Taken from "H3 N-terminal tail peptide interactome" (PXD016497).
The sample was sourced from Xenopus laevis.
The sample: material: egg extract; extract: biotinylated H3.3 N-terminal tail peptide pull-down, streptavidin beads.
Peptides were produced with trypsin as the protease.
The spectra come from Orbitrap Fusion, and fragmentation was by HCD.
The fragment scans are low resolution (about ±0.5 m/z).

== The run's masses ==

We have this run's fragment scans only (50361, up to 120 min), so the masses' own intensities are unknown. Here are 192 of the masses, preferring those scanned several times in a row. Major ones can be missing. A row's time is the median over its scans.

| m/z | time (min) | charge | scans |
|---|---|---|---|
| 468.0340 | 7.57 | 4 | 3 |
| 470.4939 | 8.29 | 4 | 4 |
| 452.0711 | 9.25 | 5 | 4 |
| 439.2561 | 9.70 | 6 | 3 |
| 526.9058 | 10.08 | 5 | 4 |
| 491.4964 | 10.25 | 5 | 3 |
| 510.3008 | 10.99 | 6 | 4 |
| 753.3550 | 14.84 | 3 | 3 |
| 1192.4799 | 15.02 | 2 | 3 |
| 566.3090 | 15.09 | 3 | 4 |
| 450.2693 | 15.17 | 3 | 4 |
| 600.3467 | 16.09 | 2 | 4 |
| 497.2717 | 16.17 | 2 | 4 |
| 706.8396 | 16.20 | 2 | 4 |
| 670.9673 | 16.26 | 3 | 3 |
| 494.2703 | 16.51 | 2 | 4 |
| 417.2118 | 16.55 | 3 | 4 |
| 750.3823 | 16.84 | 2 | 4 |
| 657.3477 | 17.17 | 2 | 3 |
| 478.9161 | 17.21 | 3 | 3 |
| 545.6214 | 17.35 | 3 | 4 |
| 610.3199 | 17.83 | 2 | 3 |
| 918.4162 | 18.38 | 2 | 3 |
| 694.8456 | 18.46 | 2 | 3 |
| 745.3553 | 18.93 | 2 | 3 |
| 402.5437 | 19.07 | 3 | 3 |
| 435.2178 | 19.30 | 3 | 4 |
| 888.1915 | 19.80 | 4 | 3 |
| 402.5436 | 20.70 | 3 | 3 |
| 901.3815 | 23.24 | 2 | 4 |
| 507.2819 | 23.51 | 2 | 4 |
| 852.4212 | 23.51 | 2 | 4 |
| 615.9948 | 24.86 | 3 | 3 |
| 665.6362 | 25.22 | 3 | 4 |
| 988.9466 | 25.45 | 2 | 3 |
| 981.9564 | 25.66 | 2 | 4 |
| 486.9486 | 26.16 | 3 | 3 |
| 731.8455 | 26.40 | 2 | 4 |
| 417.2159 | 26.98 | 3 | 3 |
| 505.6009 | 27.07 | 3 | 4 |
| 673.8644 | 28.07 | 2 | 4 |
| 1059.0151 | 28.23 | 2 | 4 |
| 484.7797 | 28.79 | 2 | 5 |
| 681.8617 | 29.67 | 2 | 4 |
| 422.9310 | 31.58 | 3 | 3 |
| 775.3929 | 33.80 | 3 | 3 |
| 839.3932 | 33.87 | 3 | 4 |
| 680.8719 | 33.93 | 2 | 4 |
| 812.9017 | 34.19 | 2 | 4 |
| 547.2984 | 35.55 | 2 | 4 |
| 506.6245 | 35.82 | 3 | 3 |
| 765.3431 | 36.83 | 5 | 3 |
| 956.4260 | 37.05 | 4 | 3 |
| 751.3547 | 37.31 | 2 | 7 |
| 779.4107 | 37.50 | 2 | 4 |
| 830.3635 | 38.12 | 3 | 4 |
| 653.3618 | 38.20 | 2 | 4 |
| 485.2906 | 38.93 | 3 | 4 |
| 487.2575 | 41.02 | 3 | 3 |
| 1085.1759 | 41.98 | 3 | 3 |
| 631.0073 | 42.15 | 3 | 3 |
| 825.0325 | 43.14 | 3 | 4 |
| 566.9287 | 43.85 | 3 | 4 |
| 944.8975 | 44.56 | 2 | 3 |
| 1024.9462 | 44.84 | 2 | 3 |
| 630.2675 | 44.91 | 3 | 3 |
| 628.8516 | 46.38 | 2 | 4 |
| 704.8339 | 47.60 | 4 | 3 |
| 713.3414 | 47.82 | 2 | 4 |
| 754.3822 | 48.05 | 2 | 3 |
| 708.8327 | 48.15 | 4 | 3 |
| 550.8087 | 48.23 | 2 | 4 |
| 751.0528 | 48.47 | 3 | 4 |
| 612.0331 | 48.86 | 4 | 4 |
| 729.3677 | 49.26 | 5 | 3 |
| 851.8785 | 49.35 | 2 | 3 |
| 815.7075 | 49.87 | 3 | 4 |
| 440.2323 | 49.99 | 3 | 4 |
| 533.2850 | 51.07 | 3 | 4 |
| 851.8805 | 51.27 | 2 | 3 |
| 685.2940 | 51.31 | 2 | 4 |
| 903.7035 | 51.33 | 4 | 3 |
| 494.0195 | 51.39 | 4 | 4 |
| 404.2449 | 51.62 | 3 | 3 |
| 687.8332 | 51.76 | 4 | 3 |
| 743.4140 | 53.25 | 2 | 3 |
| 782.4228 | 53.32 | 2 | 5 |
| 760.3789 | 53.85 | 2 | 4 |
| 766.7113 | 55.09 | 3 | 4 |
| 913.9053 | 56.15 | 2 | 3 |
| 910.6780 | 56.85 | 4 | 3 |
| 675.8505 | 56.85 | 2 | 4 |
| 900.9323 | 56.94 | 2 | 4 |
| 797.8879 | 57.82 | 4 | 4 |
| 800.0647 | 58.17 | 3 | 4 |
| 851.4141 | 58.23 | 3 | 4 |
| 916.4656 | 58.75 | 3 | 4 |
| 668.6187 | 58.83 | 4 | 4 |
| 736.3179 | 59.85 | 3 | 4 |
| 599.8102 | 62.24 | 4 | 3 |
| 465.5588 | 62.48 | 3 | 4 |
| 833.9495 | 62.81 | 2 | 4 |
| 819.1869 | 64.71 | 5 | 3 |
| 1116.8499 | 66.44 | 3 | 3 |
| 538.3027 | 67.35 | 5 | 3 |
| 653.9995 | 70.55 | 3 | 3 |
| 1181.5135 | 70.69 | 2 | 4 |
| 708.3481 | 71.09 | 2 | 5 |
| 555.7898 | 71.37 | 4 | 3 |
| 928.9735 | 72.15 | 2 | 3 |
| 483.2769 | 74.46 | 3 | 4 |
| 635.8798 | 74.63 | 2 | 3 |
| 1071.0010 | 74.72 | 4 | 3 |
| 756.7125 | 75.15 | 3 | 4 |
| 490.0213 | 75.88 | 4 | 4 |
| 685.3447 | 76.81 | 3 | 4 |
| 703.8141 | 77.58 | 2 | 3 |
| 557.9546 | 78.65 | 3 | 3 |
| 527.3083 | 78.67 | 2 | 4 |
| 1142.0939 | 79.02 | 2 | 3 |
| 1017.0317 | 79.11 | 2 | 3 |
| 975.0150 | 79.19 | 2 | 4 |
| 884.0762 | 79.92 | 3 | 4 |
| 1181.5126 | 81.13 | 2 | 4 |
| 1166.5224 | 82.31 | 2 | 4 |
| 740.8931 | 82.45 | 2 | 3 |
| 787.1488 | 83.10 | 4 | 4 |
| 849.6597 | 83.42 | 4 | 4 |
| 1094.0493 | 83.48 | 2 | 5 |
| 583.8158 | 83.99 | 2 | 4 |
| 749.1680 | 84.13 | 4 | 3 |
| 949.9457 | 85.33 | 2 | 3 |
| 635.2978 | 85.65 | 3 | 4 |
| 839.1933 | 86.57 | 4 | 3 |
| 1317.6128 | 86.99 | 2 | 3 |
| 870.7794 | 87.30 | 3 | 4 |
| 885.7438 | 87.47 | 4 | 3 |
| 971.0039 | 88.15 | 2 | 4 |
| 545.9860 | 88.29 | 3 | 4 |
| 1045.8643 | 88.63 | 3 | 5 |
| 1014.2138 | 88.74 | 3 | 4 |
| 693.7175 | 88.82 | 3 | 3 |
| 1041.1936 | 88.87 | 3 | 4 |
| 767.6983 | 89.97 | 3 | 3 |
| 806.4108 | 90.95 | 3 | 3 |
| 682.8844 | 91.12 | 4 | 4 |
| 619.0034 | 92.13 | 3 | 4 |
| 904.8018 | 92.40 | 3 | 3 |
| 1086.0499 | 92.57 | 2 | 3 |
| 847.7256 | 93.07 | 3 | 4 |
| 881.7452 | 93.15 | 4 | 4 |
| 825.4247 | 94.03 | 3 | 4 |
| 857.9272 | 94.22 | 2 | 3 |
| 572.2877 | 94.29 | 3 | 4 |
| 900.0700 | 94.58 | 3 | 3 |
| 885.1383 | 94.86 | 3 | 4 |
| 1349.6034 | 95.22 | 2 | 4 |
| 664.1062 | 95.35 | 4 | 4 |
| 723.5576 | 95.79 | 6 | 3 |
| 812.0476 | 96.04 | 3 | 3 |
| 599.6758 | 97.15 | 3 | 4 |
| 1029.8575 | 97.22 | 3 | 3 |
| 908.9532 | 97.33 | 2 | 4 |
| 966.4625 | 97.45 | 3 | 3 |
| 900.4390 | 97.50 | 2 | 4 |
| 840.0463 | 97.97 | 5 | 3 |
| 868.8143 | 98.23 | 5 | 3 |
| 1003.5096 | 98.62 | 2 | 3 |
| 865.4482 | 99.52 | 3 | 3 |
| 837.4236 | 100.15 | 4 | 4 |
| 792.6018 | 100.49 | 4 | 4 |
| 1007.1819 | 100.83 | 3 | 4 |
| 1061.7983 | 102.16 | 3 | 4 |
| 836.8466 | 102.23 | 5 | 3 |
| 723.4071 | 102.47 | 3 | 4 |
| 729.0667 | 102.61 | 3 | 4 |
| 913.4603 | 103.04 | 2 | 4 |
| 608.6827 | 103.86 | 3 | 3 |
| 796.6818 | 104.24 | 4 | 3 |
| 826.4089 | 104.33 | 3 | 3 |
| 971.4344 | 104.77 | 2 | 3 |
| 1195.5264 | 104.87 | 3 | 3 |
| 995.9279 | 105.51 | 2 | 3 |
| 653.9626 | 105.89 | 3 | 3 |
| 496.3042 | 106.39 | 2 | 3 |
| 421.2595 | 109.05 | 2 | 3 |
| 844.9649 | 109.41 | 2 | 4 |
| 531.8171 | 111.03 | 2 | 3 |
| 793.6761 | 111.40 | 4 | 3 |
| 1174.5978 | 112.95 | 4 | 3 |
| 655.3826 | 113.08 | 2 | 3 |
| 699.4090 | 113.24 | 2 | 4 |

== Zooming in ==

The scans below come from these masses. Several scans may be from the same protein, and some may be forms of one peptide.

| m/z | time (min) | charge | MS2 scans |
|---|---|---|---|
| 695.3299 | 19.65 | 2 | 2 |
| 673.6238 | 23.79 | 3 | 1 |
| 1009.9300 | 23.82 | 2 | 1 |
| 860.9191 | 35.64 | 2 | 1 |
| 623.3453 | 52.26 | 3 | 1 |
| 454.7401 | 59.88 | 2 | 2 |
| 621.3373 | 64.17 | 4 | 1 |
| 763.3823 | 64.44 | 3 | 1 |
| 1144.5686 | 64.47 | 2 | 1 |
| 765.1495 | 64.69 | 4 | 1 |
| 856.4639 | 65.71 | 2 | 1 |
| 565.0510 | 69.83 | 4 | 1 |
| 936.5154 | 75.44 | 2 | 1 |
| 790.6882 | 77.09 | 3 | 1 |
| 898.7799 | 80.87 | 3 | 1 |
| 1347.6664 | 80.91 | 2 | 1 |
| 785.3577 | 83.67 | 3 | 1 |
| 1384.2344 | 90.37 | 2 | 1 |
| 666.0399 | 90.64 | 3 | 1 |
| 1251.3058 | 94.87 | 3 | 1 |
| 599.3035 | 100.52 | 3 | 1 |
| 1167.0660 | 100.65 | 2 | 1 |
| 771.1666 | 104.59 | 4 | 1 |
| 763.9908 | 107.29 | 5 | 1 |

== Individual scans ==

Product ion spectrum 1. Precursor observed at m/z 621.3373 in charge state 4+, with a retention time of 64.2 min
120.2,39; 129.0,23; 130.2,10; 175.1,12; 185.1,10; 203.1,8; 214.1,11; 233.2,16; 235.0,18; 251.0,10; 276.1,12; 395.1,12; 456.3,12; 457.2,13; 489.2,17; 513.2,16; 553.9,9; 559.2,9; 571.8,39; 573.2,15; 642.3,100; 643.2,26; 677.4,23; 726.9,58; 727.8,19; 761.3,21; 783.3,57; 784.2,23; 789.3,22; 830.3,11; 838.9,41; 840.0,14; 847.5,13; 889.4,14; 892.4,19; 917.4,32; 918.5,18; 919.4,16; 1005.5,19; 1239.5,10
Annotation: 120.2 immonium F, 129.0 a1, 175.1 y1, 185.1 b3^2, 203.1 y3^2, 395.1 b7^2, 456.3 b4, 513.2 b5, 571.8 y9^2, 642.3 b6, 643.2 b6+i, 677.4 y11^2, 726.9 y12^2, 761.3 y6, 783.3 y13^2, 789.3 b7, 838.9 y14-H2O^2 or y14-NH3^2, 847.5 y14^2, 889.4 a8, 892.4 y7, 917.4 b8, 918.5 b8+i, 1005.5 y8, 1239.5 y10
Sequence: RVLSGEFQIVNPHLMKDLTER
Assignment confidence: firm, 99%
Protein: Ribonucleoside-diphosphate reductase (rrm1.S, A0A8J1MGU0)

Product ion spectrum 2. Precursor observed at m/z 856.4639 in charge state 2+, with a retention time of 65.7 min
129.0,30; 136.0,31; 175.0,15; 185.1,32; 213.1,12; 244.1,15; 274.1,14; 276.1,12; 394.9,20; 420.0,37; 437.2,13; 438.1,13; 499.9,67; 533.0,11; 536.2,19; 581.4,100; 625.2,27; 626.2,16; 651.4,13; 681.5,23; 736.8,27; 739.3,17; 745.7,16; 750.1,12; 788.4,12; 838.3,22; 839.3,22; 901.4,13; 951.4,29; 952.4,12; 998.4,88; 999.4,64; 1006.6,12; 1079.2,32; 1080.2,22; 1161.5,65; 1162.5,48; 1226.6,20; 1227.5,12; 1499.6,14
Annotation: 129.0 y1-H2O, 185.1 a2, 213.1 b2, 420.0 y7^2, 625.2 y5, 739.3 y6, 838.3 y7, 951.4 y8, 952.4 y8+i, 1226.6 y10, 1227.5 y10+i, 1499.6 y13
Sequence: VLSGEFQIVNPHLMK
Assignment confidence: firm, 99%
Protein: Ribonucleoside-diphosphate reductase (rrm1.S, A0A8J1MGU0)

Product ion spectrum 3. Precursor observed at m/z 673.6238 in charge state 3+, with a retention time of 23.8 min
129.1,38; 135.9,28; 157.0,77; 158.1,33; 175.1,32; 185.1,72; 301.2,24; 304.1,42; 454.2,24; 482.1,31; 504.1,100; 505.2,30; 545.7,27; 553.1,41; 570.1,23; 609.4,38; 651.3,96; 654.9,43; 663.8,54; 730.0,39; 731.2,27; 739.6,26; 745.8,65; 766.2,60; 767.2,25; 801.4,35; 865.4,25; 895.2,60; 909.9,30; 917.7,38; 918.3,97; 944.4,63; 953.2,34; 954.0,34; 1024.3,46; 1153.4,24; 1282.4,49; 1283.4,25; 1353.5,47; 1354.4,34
Annotation: 157.0 a2 or y1-H2O, 175.1 y1, 185.1 b2, 304.1 y2, 504.1 y4, 505.2 y4+i, 651.3 y5, 745.8 y12^2, 766.2 y6, 767.2 y6+i, 865.4 y14-H2O^2, 895.2 y7, 918.3 y15^2, 953.2 y16^2, 1024.3 y8, 1153.4 y9, 1282.4 y10, 1283.4 y10+i, 1353.5 y11, 1354.4 y11+i
Sequence: LASEQHAEEEEDFAEER
Assignment confidence: firm, 99%
Protein: Aspartate--tRNA ligase, cytoplasmic (dars1.L, A0A8J0TR49)

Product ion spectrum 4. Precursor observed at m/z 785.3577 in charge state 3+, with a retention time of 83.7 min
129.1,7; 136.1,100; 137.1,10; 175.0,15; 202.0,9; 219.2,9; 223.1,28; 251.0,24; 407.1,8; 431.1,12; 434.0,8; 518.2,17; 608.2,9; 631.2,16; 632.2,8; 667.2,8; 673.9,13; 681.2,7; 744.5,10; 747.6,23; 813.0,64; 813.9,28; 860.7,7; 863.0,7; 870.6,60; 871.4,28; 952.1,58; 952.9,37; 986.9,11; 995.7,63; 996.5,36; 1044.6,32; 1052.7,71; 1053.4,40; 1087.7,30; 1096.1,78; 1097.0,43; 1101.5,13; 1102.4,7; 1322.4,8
Annotation: 136.1 immonium Y, 175.0 y1, 223.1 a2, 251.0 b2, 431.1 y4, 434.0 b4-H2O, 518.2 y5, 608.2 y11^2, 631.2 y6, 632.2 y6+i, 673.9 y12^2, 744.5 y7, 747.6 y13^2, 813.0 y14^2, 870.6 y15^2, 952.1 y16^2, 986.9 y17-NH3^2 or y17-H2O^2, 995.7 y17^2, 1052.7 y18^2, 1096.1 y19^2
Sequence: YSNSYDMFMRGEEILSGAQR
Assignment confidence: firm, 99%
Protein: Aspartate--tRNA ligase, cytoplasmic (dars1.L, A0A8J0TR49)

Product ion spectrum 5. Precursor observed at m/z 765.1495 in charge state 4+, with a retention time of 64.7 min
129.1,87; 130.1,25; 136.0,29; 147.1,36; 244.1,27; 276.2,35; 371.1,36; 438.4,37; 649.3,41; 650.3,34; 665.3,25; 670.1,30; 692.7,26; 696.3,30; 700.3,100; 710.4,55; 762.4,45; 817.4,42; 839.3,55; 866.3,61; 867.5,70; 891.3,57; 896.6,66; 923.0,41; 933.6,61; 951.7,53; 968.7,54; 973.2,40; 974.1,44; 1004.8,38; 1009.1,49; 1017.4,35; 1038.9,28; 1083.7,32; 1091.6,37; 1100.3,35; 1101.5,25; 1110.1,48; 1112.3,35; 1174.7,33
Annotation: 129.1 y1-H2O, 147.1 y1, 371.1 b3, 438.4 y7^2, 649.3 y5, 665.3 b19-H2O^3, 710.4 b6, 762.4 y6, 839.3 b7, 866.3 y16^2, 896.6 y25^3, 923.0 y17^2, 1009.1 y19^2, 1110.1 y21^2, 1174.7 y22^2
Sequence: KIEPELESDATITSHDGSTNGLINFIKK
Assignment confidence: good, 90%
Protein: Glucose-6-phosphate isomerase (gpi.S, Q6GP33)

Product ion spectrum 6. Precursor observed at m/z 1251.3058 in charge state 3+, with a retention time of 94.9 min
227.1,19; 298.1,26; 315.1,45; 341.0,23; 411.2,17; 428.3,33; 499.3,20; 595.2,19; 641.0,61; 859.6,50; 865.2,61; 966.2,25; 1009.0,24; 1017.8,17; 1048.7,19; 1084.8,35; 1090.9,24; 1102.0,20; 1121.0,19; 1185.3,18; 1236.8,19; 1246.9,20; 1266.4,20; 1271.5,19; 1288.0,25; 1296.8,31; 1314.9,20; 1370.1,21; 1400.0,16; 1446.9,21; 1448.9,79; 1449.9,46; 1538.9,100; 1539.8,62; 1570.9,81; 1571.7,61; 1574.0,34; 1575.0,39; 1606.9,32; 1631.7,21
Annotation: 298.1 b3-NH3 or y4^2, 315.1 b3, 411.2 b4-NH3, 428.3 b4, 595.2 y4, 865.2 y14^2, 966.2 y26^3, 1121.0 y19^2 or b22^2, 1400.0 y25^2 or y11, 1448.9 y26^2, 1570.9 y28^2
Sequence: NSLLLAPM(ox)PTASTAQILGNNESIEPYTSNIYTRR
Assignment confidence: tentative, 60%
Not ruled out: another sequence or form - tentative, 40%
Protein: Ribonucleoside-diphosphate reductase (rrm1.S, A0A8J1MGU0), if the peptide is right

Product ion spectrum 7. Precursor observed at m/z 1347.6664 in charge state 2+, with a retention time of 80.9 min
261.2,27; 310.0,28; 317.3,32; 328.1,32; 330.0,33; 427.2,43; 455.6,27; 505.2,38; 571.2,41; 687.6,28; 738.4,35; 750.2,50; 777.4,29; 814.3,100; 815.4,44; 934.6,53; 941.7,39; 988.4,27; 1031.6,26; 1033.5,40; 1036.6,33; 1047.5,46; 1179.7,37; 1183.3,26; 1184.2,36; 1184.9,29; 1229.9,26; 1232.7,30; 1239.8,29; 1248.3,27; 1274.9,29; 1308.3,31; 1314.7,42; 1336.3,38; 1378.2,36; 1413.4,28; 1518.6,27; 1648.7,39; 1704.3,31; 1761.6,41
Annotation: 310.0 b3-H2O or y2, 328.1 b3, 427.2 b4, 750.2 b6, 814.3 y6, 815.4 y6+i, 934.6 b8, 1047.5 b9, 1184.2 y20^2, 1248.3 y21^2, 1274.9 b22^2, 1518.6 y13
Sequence: AQQVWHAIIESQTETGTPYMLYK
Assignment confidence: good, 90%
Protein: a variant or close relative of Ribonucleoside-diphosphate reductase (rrm1.S, A0A8J1MGU0)

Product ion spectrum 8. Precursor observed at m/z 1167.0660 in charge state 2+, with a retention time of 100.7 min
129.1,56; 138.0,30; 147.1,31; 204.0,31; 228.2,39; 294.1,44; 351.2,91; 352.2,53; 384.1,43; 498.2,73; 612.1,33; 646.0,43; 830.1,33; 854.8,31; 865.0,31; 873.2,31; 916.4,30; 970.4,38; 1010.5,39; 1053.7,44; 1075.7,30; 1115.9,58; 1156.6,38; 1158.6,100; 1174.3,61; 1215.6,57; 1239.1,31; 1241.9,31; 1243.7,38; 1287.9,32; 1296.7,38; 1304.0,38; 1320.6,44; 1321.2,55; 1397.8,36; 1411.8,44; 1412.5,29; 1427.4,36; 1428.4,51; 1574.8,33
Annotation: 129.1 y1-H2O, 147.1 y1, 228.2 b2, 294.1 y2, 351.2 y3, 384.1 b4-H2O, 498.2 y4, 1053.7 y17^2, 1156.6 y9, 1411.8 b12, 1427.4 y11, 1574.8 b13
Sequence: LNSSIIYDRDFSYNFFGFK
Assignment confidence: firm, 99%
Protein: Ribonucleoside-diphosphate reductase (rrm1.S, A0A8J1MGU0)

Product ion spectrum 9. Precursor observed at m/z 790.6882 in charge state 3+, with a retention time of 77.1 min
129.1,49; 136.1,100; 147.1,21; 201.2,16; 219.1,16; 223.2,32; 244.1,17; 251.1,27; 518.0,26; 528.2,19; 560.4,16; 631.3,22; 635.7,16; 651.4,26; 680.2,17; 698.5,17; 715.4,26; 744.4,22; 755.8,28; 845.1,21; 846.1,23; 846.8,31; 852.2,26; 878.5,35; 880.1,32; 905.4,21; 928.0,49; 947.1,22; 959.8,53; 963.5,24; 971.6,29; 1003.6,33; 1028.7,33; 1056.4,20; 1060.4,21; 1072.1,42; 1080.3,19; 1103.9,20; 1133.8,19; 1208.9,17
Compared with scan 4, this peptide measures about 15.99 Da heavier. The peaks in common include scan 4's b2, y5, y6 and y7. Shifted by that mass, divided by the ion's charge: scan 4's y13^2 to 755.8, y15^2 to 878.5, y16^2 to 959.8, y17^2 to 1003.6, y18^2 to 1060.4.
Annotation: 136.1 immonium Y, 223.2 a2, 251.1 b2, 518.0 y5, 631.3 y6, 744.4 y7, 755.8 y13^2, 878.5 y15^2, 959.8 y16^2, 1003.6 y17^2, 1060.4 y18^2, 1103.9 y19^2
Sequence: YSNSYDMFM(ox)RGEEILSGAQR
Assignment confidence: tentative, 60%
Not ruled out: YSNSYDM(ox)FMRGEEILSGAQR - speculative, 30%
Protein: Aspartate--tRNA ligase, cytoplasmic (dars1.L, A0A8J0TR49)

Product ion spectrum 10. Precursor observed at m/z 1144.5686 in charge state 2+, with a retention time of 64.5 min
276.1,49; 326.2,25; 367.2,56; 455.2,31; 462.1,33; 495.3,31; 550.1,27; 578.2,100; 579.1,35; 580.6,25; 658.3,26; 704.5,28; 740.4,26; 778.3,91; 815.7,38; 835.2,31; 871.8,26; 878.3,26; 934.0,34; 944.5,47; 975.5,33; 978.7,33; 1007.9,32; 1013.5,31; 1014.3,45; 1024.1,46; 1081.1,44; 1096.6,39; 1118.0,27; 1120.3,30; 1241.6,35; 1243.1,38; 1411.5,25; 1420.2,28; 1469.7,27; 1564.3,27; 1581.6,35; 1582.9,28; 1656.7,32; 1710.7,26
Annotation: 276.1 b3, 367.2 y3, 578.2 y5, 579.1 y5+i, 778.3 y7, 1014.3 y9, 1241.6 y11, 1411.5 b13, 1581.6 b15, 1656.7 y15, 1710.7 b16
Sequence: GAFIDQSQSLNIHVAEPNYGK
Assignment confidence: firm, 99%
Protein: Ribonucleoside-diphosphate reductase (rrm1.S, A0A8J1MGU0)

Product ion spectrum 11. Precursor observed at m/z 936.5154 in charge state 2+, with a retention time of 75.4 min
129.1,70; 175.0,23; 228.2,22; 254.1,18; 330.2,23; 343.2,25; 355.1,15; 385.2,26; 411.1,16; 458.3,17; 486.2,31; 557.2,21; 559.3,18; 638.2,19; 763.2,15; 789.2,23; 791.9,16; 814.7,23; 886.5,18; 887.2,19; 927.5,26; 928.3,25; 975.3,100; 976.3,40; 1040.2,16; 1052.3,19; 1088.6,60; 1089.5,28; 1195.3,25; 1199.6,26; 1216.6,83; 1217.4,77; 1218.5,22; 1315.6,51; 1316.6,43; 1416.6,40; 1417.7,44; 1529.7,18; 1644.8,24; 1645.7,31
Annotation: 175.0 y1, 228.2 b2, 343.2 b3, 557.2 b5, 559.3 y4, 638.2 b6-H2O, 789.2 y6, 887.2 y15^2 or y7-NH3, 927.5 precursor-H2O^2, 975.3 y8, 976.3 y8+i, 1088.6 y9, 1089.5 y9+i, 1199.6 y10-NH3, 1216.6 y10, 1217.4 y10+i, 1315.6 y11, 1316.6 y11+i, 1416.6 y12, 1417.7 y12+i, 1529.7 y13, 1644.8 y14
Sequence: VKDLTVQIADETVWVR
Assignment confidence: firm, 99%
Protein: Aspartate--tRNA ligase, cytoplasmic (dars1.L, A0A8J0TR49)

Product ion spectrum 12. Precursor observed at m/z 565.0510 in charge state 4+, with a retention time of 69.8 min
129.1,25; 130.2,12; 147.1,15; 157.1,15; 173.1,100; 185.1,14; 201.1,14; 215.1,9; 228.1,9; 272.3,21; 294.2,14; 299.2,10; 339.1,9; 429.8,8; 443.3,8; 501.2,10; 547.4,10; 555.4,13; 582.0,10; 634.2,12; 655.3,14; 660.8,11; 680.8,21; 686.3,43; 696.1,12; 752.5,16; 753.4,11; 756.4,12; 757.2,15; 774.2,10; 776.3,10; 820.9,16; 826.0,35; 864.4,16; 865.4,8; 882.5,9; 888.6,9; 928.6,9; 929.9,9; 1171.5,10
Annotation: 129.1 y1-H2O, 147.1 y1, 173.1 a2, 201.1 b2, 294.2 y2, 582.0 y9^2, 686.3 y17^3, 696.1 y11^2, 752.5 y12^2, 820.9 y13^2, 864.4 y14^2, 928.6 y15^2
Sequence: SISNQSHLVERDELLEIFK
Assignment confidence: firm, 98%
Protein: Large subunit GTPase 1 homolog (XELAEV_18027523mg, A0A974CVK7)

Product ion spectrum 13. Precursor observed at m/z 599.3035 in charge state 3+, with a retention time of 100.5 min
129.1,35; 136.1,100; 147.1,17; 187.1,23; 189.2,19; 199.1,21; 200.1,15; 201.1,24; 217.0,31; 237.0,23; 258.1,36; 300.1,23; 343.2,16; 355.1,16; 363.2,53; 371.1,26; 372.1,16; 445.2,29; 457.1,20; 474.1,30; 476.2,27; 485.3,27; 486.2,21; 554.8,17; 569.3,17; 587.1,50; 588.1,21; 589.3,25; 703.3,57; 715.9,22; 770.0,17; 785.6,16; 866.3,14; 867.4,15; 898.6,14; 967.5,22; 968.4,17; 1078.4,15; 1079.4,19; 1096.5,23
Annotation: 129.1 y1-H2O, 136.1 immonium Y, 147.1 y1, 217.0 b2, 258.1 y2-H2O, 363.2 y3, 445.2 b4, 476.2 y4, 587.1 b6, 588.1 b6+i, 589.3 y5, 703.3 y6, 866.3 y7, 967.5 y8, 968.4 y8+i, 1079.4 y9-NH3, 1096.5 y9
Sequence: TDIDAAIETYNLLSEK
Assignment confidence: firm, 99%
Protein: Ribonucleoside-diphosphate reductase (rrm1.S, A0A8J1MGU0)

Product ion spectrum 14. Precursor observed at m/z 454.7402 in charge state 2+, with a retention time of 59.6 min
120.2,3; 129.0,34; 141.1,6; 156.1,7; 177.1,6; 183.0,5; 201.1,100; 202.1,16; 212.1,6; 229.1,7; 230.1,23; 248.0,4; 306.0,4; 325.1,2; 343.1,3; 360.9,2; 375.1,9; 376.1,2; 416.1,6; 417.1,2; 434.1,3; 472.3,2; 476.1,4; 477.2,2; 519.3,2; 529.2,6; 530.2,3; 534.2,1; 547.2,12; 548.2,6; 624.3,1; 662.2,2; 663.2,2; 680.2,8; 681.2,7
Annotation: 201.1 a2, 375.1 y3, 376.1 y3+i, 476.1 y4, 534.2 b5, 680.2 y6
Sequence: DIGFTKLD
Assignment confidence: tentative, 55%
Not ruled out: another sequence or form - tentative, 45%
Protein: Small ribosomal subunit protein uS14 (LOC108698757, A0A8J0TC52), if the peptide is right

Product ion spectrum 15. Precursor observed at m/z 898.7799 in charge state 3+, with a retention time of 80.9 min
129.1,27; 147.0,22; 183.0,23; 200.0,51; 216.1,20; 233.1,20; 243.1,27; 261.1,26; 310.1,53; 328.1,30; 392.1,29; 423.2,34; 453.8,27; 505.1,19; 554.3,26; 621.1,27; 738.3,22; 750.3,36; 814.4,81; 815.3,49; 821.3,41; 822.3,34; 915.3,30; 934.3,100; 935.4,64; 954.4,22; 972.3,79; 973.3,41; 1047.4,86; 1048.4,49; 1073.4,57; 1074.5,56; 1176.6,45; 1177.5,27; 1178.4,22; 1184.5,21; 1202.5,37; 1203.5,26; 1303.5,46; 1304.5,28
The same neutral mass as scan 7, at another charge and at about the same time. Recurring here: that scan's b3, b6, b8, b9 and y6.
Annotation: 129.1 y1-H2O, 147.0 y1, 183.0 b2-NH3, 200.0 b2, 310.1 y2, 328.1 b3, 423.2 y3, 554.3 y4, 738.3 b13-NH3^2 or b13-H2O^2, 750.3 b6, 814.4 y6, 815.3 y6+i, 821.3 b7, 915.3 y7, 934.3 b8, 935.4 b8+i, 954.4 y8-H2O, 972.3 y8, 973.3 y8+i, 1047.4 b9, 1048.4 b9+i, 1073.4 y9, 1176.6 b10, 1177.5 b10+i, 1202.5 y10, 1203.5 y10+i, 1303.5 y11, 1304.5 y11+i
Sequence: AQQVWHAIIESQTETGTPYMLYK
Assignment confidence: firm, 99%
Protein: a variant or close relative of Ribonucleoside-diphosphate reductase (rrm1.S, A0A8J1MGU0)

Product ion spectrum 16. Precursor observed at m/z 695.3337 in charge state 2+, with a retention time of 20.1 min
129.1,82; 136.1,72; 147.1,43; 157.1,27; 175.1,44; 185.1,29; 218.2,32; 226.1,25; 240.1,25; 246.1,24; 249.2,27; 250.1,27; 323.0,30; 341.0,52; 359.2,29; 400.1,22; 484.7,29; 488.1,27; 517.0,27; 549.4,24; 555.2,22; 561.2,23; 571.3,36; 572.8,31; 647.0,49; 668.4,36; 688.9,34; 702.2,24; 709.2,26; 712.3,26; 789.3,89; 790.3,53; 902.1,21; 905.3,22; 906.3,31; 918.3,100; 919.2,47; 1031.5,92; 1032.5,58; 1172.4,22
Annotation: 157.1 y1-H2O, 175.1 y1, 246.1 y2, 341.0 b3-H2O or y3-H2O, 359.2 y3 or b3, 702.2 y6, 789.3 y7, 790.3 y7+i, 918.3 y8, 919.2 y8+i, 1031.5 y9, 1032.5 y9+i
Sequence: ETQIESNNDLAR
Assignment confidence: firm, 99%
Protein: Ankyrin repeat and zinc finger domain-containing protein 1 isoform X1 (ankzf1.L, A0A1L8EVK1)

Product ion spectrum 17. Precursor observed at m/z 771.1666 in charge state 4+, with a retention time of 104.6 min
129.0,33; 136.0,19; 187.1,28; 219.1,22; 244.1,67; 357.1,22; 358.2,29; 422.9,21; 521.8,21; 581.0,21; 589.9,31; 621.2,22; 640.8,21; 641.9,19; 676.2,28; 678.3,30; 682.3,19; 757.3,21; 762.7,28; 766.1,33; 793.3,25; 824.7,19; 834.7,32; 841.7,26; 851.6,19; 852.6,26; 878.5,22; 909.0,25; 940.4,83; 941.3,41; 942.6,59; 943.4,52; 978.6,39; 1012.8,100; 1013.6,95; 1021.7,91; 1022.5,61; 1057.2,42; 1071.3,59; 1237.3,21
Annotation: 129.0 y1-H2O, 136.0 immonium Y, 219.1 a2, 244.1 y2, 357.1 y3, 521.8 b9^2, 678.3 y6, 793.3 y7, 834.7 b15^2, 909.0 b25^3, 940.4 y8, 941.3 y8+i, 942.6 b17^2, 1021.7 b19^2, 1071.3 b20^2
Sequence: FVIRNIVEAAAVRDISEASVFDSYALPK selected as M+1
Assignment confidence: good, 90%
Protein: 40S ribosomal protein S26 (rps26.S, A0A8J0UKA4)

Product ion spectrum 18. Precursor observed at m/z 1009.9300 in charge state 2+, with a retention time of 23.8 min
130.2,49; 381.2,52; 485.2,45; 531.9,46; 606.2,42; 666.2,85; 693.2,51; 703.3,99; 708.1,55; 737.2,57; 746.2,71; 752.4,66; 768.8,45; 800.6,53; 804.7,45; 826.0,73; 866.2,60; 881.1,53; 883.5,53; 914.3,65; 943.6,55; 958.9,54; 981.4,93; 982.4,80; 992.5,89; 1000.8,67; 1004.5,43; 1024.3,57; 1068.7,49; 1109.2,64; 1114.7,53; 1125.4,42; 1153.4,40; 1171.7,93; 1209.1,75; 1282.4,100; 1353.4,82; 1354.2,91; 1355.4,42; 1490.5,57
Same neutral mass as scan 3, in a different charge state and at about the same time. The peaks in common include scan 3's y8, y9, y10, y11 and y12^2.
Annotation: 666.2 b6, 737.2 b7, 746.2 y12^2, 866.2 b8, 1000.8 precursor-H2O^2, 1024.3 y8, 1153.4 y9, 1282.4 y10, 1353.4 y11, 1490.5 y12
Sequence: LASEQHAEEEEDFAEER
Assignment confidence: good, 90%
Protein: Aspartate--tRNA ligase, cytoplasmic (dars1.L, A0A8J0TR49)

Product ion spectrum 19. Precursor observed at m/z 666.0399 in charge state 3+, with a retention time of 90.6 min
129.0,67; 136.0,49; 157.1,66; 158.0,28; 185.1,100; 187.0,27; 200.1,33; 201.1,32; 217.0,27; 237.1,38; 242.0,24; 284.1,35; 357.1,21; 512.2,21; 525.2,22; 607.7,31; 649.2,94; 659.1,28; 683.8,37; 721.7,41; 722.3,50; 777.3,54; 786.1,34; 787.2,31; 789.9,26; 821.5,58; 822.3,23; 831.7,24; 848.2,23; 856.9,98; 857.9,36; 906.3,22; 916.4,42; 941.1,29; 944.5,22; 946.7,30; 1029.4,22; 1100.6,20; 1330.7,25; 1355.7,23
Annotation: 157.1 a2 or y1-H2O, 185.1 b2, 284.1 b3, 512.2 y4-H2O, 607.7 y10^2, 659.1 y5, 722.3 y12^2, 786.1 y13^2, 821.5 y14^2, 848.2 y15-H2O^2 or y15-NH3^2, 856.9 y15^2, 906.3 y16^2, 916.4 y7, 1029.4 y8, 1100.6 y9
Sequence: ALVAAQLDNAIEKELLER
Assignment confidence: firm, 99%
Protein: Protein MAK16 homolog A (mak16-a, Q66L33) (or a close relative)

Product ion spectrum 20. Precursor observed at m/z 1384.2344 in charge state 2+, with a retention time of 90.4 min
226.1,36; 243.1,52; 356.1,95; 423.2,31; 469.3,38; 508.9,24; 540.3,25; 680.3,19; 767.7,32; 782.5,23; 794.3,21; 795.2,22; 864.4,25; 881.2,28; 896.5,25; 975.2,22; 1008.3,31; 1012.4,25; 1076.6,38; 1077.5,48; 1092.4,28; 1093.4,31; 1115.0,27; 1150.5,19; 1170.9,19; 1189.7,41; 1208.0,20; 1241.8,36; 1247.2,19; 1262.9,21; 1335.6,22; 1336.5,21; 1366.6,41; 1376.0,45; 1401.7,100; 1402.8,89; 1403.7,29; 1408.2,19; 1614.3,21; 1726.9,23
Annotation: 226.1 b2-NH3, 243.1 b2, 356.1 b3, 423.2 y3, 469.3 b4, 540.3 b5, 680.3 y5, 1076.6 y9, 1115.0 y20^2, 1150.5 y21^2, 1189.7 y10, 1366.6 b13, 1376.0 precursor-NH3^2, 1401.7 y12, 1402.8 y12+i
Sequence: NQIIANNGSIQNVPDIPADLKELYK
Assignment confidence: good, 90%
Protein: Ribonucleoside-diphosphate reductase (rrm1.S, A0A8J1MGU0)

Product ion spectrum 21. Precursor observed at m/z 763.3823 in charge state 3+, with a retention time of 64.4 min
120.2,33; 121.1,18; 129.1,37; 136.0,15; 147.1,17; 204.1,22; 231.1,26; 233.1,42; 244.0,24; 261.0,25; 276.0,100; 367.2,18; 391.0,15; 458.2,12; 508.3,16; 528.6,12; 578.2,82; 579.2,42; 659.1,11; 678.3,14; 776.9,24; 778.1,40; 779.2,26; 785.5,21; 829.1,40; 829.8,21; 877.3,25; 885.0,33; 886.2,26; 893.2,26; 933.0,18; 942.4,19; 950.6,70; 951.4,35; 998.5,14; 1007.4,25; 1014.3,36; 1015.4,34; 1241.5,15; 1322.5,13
The same neutral mass as scan 10, in a different charge state and at about the same time. The peaks in common include that scan's b3, y3, y5, y7, y9 and y11.
Annotation: 120.2 immonium F, 129.1 b2 or y1-H2O, 136.0 immonium Y, 147.1 y1, 204.1 y2, 276.0 b3, 367.2 y3, 578.2 y5, 678.3 y12^2, 778.1 y7, 779.2 y7+i, 785.5 y14^2, 829.1 y15^2, 877.3 y8, 893.2 y16^2, 950.6 y17^2, 998.5 y18-NH3^2 or y18-H2O^2, 1007.4 y18^2, 1014.3 y9, 1241.5 y11
Sequence: GAFIDQSQSLNIHVAEPNYGK
Assignment confidence: firm, 99%
Protein: Ribonucleoside-diphosphate reductase (rrm1.S, A0A8J1MGU0)

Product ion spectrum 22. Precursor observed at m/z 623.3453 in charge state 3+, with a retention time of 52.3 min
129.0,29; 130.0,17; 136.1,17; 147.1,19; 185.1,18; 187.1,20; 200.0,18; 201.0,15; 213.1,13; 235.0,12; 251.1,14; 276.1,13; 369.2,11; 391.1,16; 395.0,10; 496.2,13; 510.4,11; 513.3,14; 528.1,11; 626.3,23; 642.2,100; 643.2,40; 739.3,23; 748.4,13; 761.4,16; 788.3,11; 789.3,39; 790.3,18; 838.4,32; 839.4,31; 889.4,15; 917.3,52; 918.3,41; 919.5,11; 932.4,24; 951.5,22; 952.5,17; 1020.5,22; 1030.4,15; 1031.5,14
Against scan 2, the neutral mass is about 156.10 Da heavier. The peaks in common include scan 2's y6, y7 and y8. Shifted by that mass: scan 2's b2 to 369.2 (b3 here).
Annotation: 129.0 a1 or y1-H2O, 147.1 y1, 185.1 b3^2, 369.2 b3, 391.1 y3, 395.0 b7^2, 496.2 b5-NH3, 513.3 b5, 528.1 y4, 642.2 b6, 643.2 b6+i, 739.3 y6, 761.4 a7, 789.3 b7, 790.3 b7+i, 838.4 y7, 917.3 b8, 951.5 y8, 1030.4 b9
Sequence: RVLSGEFQIVNPHLMK
Assignment confidence: firm, 99%
Protein: Ribonucleoside-diphosphate reductase (rrm1.S, A0A8J1MGU0)

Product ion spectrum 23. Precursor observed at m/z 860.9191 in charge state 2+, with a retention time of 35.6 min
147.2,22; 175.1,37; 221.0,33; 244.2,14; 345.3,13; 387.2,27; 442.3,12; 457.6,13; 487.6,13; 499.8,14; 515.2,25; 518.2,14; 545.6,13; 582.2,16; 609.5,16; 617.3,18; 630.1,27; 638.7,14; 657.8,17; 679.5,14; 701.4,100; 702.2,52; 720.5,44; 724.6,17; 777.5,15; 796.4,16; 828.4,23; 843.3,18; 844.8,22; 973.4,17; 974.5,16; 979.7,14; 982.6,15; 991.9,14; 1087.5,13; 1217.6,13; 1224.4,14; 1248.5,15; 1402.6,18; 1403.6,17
Annotation: 175.1 y1, 221.0 b2, 387.2 y3, 487.6 y8^2, 515.2 y4, 609.5 y10^2, 617.3 b6-H2O, 701.4 y12^2, 828.4 y7-NH3, 973.4 y8, 1217.6 y10
Sequence: YGVPSMIQSQDKPDR
Assignment confidence: firm, 99%
Protein: Aspartate--tRNA ligase, cytoplasmic (dars1.L, A0A8J0TR49)

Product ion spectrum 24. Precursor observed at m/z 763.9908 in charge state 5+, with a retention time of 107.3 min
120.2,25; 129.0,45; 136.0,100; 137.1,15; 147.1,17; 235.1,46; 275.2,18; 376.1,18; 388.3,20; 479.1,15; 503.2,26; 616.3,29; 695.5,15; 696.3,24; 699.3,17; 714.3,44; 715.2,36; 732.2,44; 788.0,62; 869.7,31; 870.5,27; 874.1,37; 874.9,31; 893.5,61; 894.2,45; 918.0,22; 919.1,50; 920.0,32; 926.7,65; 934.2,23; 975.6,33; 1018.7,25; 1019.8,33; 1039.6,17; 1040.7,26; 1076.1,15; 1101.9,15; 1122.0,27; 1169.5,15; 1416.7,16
Annotation: 120.2 immonium F, 129.0 y1-H2O, 136.0 immonium Y, 147.1 y1, 235.1 a2, 275.2 y2, 388.3 y3, 503.2 y4, 616.3 y5, 696.3 b13^2, 788.0 b15^2, 869.7 b16^2, 893.5 b23^3, 919.1 y14^2, 926.7 b24^3, 975.6 b25^3, 1018.7 b26^3 or b9, 1039.6 y8, 1122.0 y17^2, 1169.5 y18-NH3^2 or y18-H2O^2, 1416.7 y11
Sequence: YVDQGGNKRPGAFAIYLEPWHYDVFEFLDLKK
Assignment confidence: good, 90%
Protein: Ribonucleoside-diphosphate reductase (rrm1.S, A0A8J1MGU0)

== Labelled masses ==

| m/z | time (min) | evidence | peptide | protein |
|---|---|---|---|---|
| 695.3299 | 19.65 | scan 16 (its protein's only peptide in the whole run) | ETQIESNNDLAR | ankzf1.L (rests on one peptide) |
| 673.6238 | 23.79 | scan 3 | LASEQHAEEEEDFAEER | dars1.L |
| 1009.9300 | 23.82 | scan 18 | LASEQHAEEEEDFAEER | dars1.L |
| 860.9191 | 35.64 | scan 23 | YGVPSMIQSQDKPDR | dars1.L |
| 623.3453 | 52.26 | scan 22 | RVLSGEFQIVNPHLMK | rrm1.S |
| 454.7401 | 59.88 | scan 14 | DIGFTKLD (uncertain) | Small ribosomal subunit protein uS14 (A0A8J0TC52), if the peptide is right |
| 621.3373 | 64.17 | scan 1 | RVLSGEFQIVNPHLMKDLTER | rrm1.S |
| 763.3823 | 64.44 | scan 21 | GAFIDQSQSLNIHVAEPNYGK | rrm1.S |
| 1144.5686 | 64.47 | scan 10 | GAFIDQSQSLNIHVAEPNYGK | rrm1.S |
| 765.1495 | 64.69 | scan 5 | KIEPELESDATITSHDGSTNGLINFIKK | gpi.S |
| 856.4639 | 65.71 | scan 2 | VLSGEFQIVNPHLMK | rrm1.S |
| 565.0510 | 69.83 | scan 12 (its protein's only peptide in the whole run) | SISNQSHLVERDELLEIFK | Large subunit GTPase 1 homolog (A0A974CVK7) (rests on one peptide) |
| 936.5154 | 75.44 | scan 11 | VKDLTVQIADETVWVR | dars1.L |
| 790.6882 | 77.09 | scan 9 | YSNSYDMFM(ox)RGEEILSGAQR (site uncertain) | dars1.L |
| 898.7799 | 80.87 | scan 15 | AQQVWHAIIESQTETGTPYMLYK | a variant or close relative of rrm1.S |
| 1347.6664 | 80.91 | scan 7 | AQQVWHAIIESQTETGTPYMLYK | a variant or close relative of rrm1.S |
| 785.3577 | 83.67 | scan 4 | YSNSYDMFMRGEEILSGAQR | dars1.L |
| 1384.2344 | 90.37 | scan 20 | NQIIANNGSIQNVPDIPADLKELYK | rrm1.S |
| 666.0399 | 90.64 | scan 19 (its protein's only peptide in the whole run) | ALVAAQLDNAIEKELLER | mak16-a (or a close relative) (rests on one peptide) |
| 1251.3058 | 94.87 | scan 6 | NSLLLAPM(ox)PTASTAQILGNNESIEPYTSNIYTRR (uncertain) | rrm1.S, if the peptide is right |
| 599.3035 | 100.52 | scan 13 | TDIDAAIETYNLLSEK | rrm1.S |
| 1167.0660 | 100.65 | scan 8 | LNSSIIYDRDFSYNFFGFK | rrm1.S |
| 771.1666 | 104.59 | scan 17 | FVIRNIVEAAAVRDISEASVFDSYALPK selected as M+1 | rps26.S |
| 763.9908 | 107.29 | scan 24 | YVDQGGNKRPGAFAIYLEPWHYDVFEFLDLKK | rrm1.S |

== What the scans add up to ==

- Scans 1, 2, 7, 8, 10, 13, 15, 20, 21, 22 and 24: 9 peptides of Ribonucleoside-diphosphate reductase (rrm1.S, A0A8J1MGU0) or of its close relatives. Scan 6 may belong here too.
- Scans 3, 4, 9, 11, 18 and 23: 4 peptides of Aspartate--tRNA ligase, cytoplasmic (dars1.L, A0A8J0TR49). These scans cover residues 44-75, 80-95 and 444-463 of its 533 residues.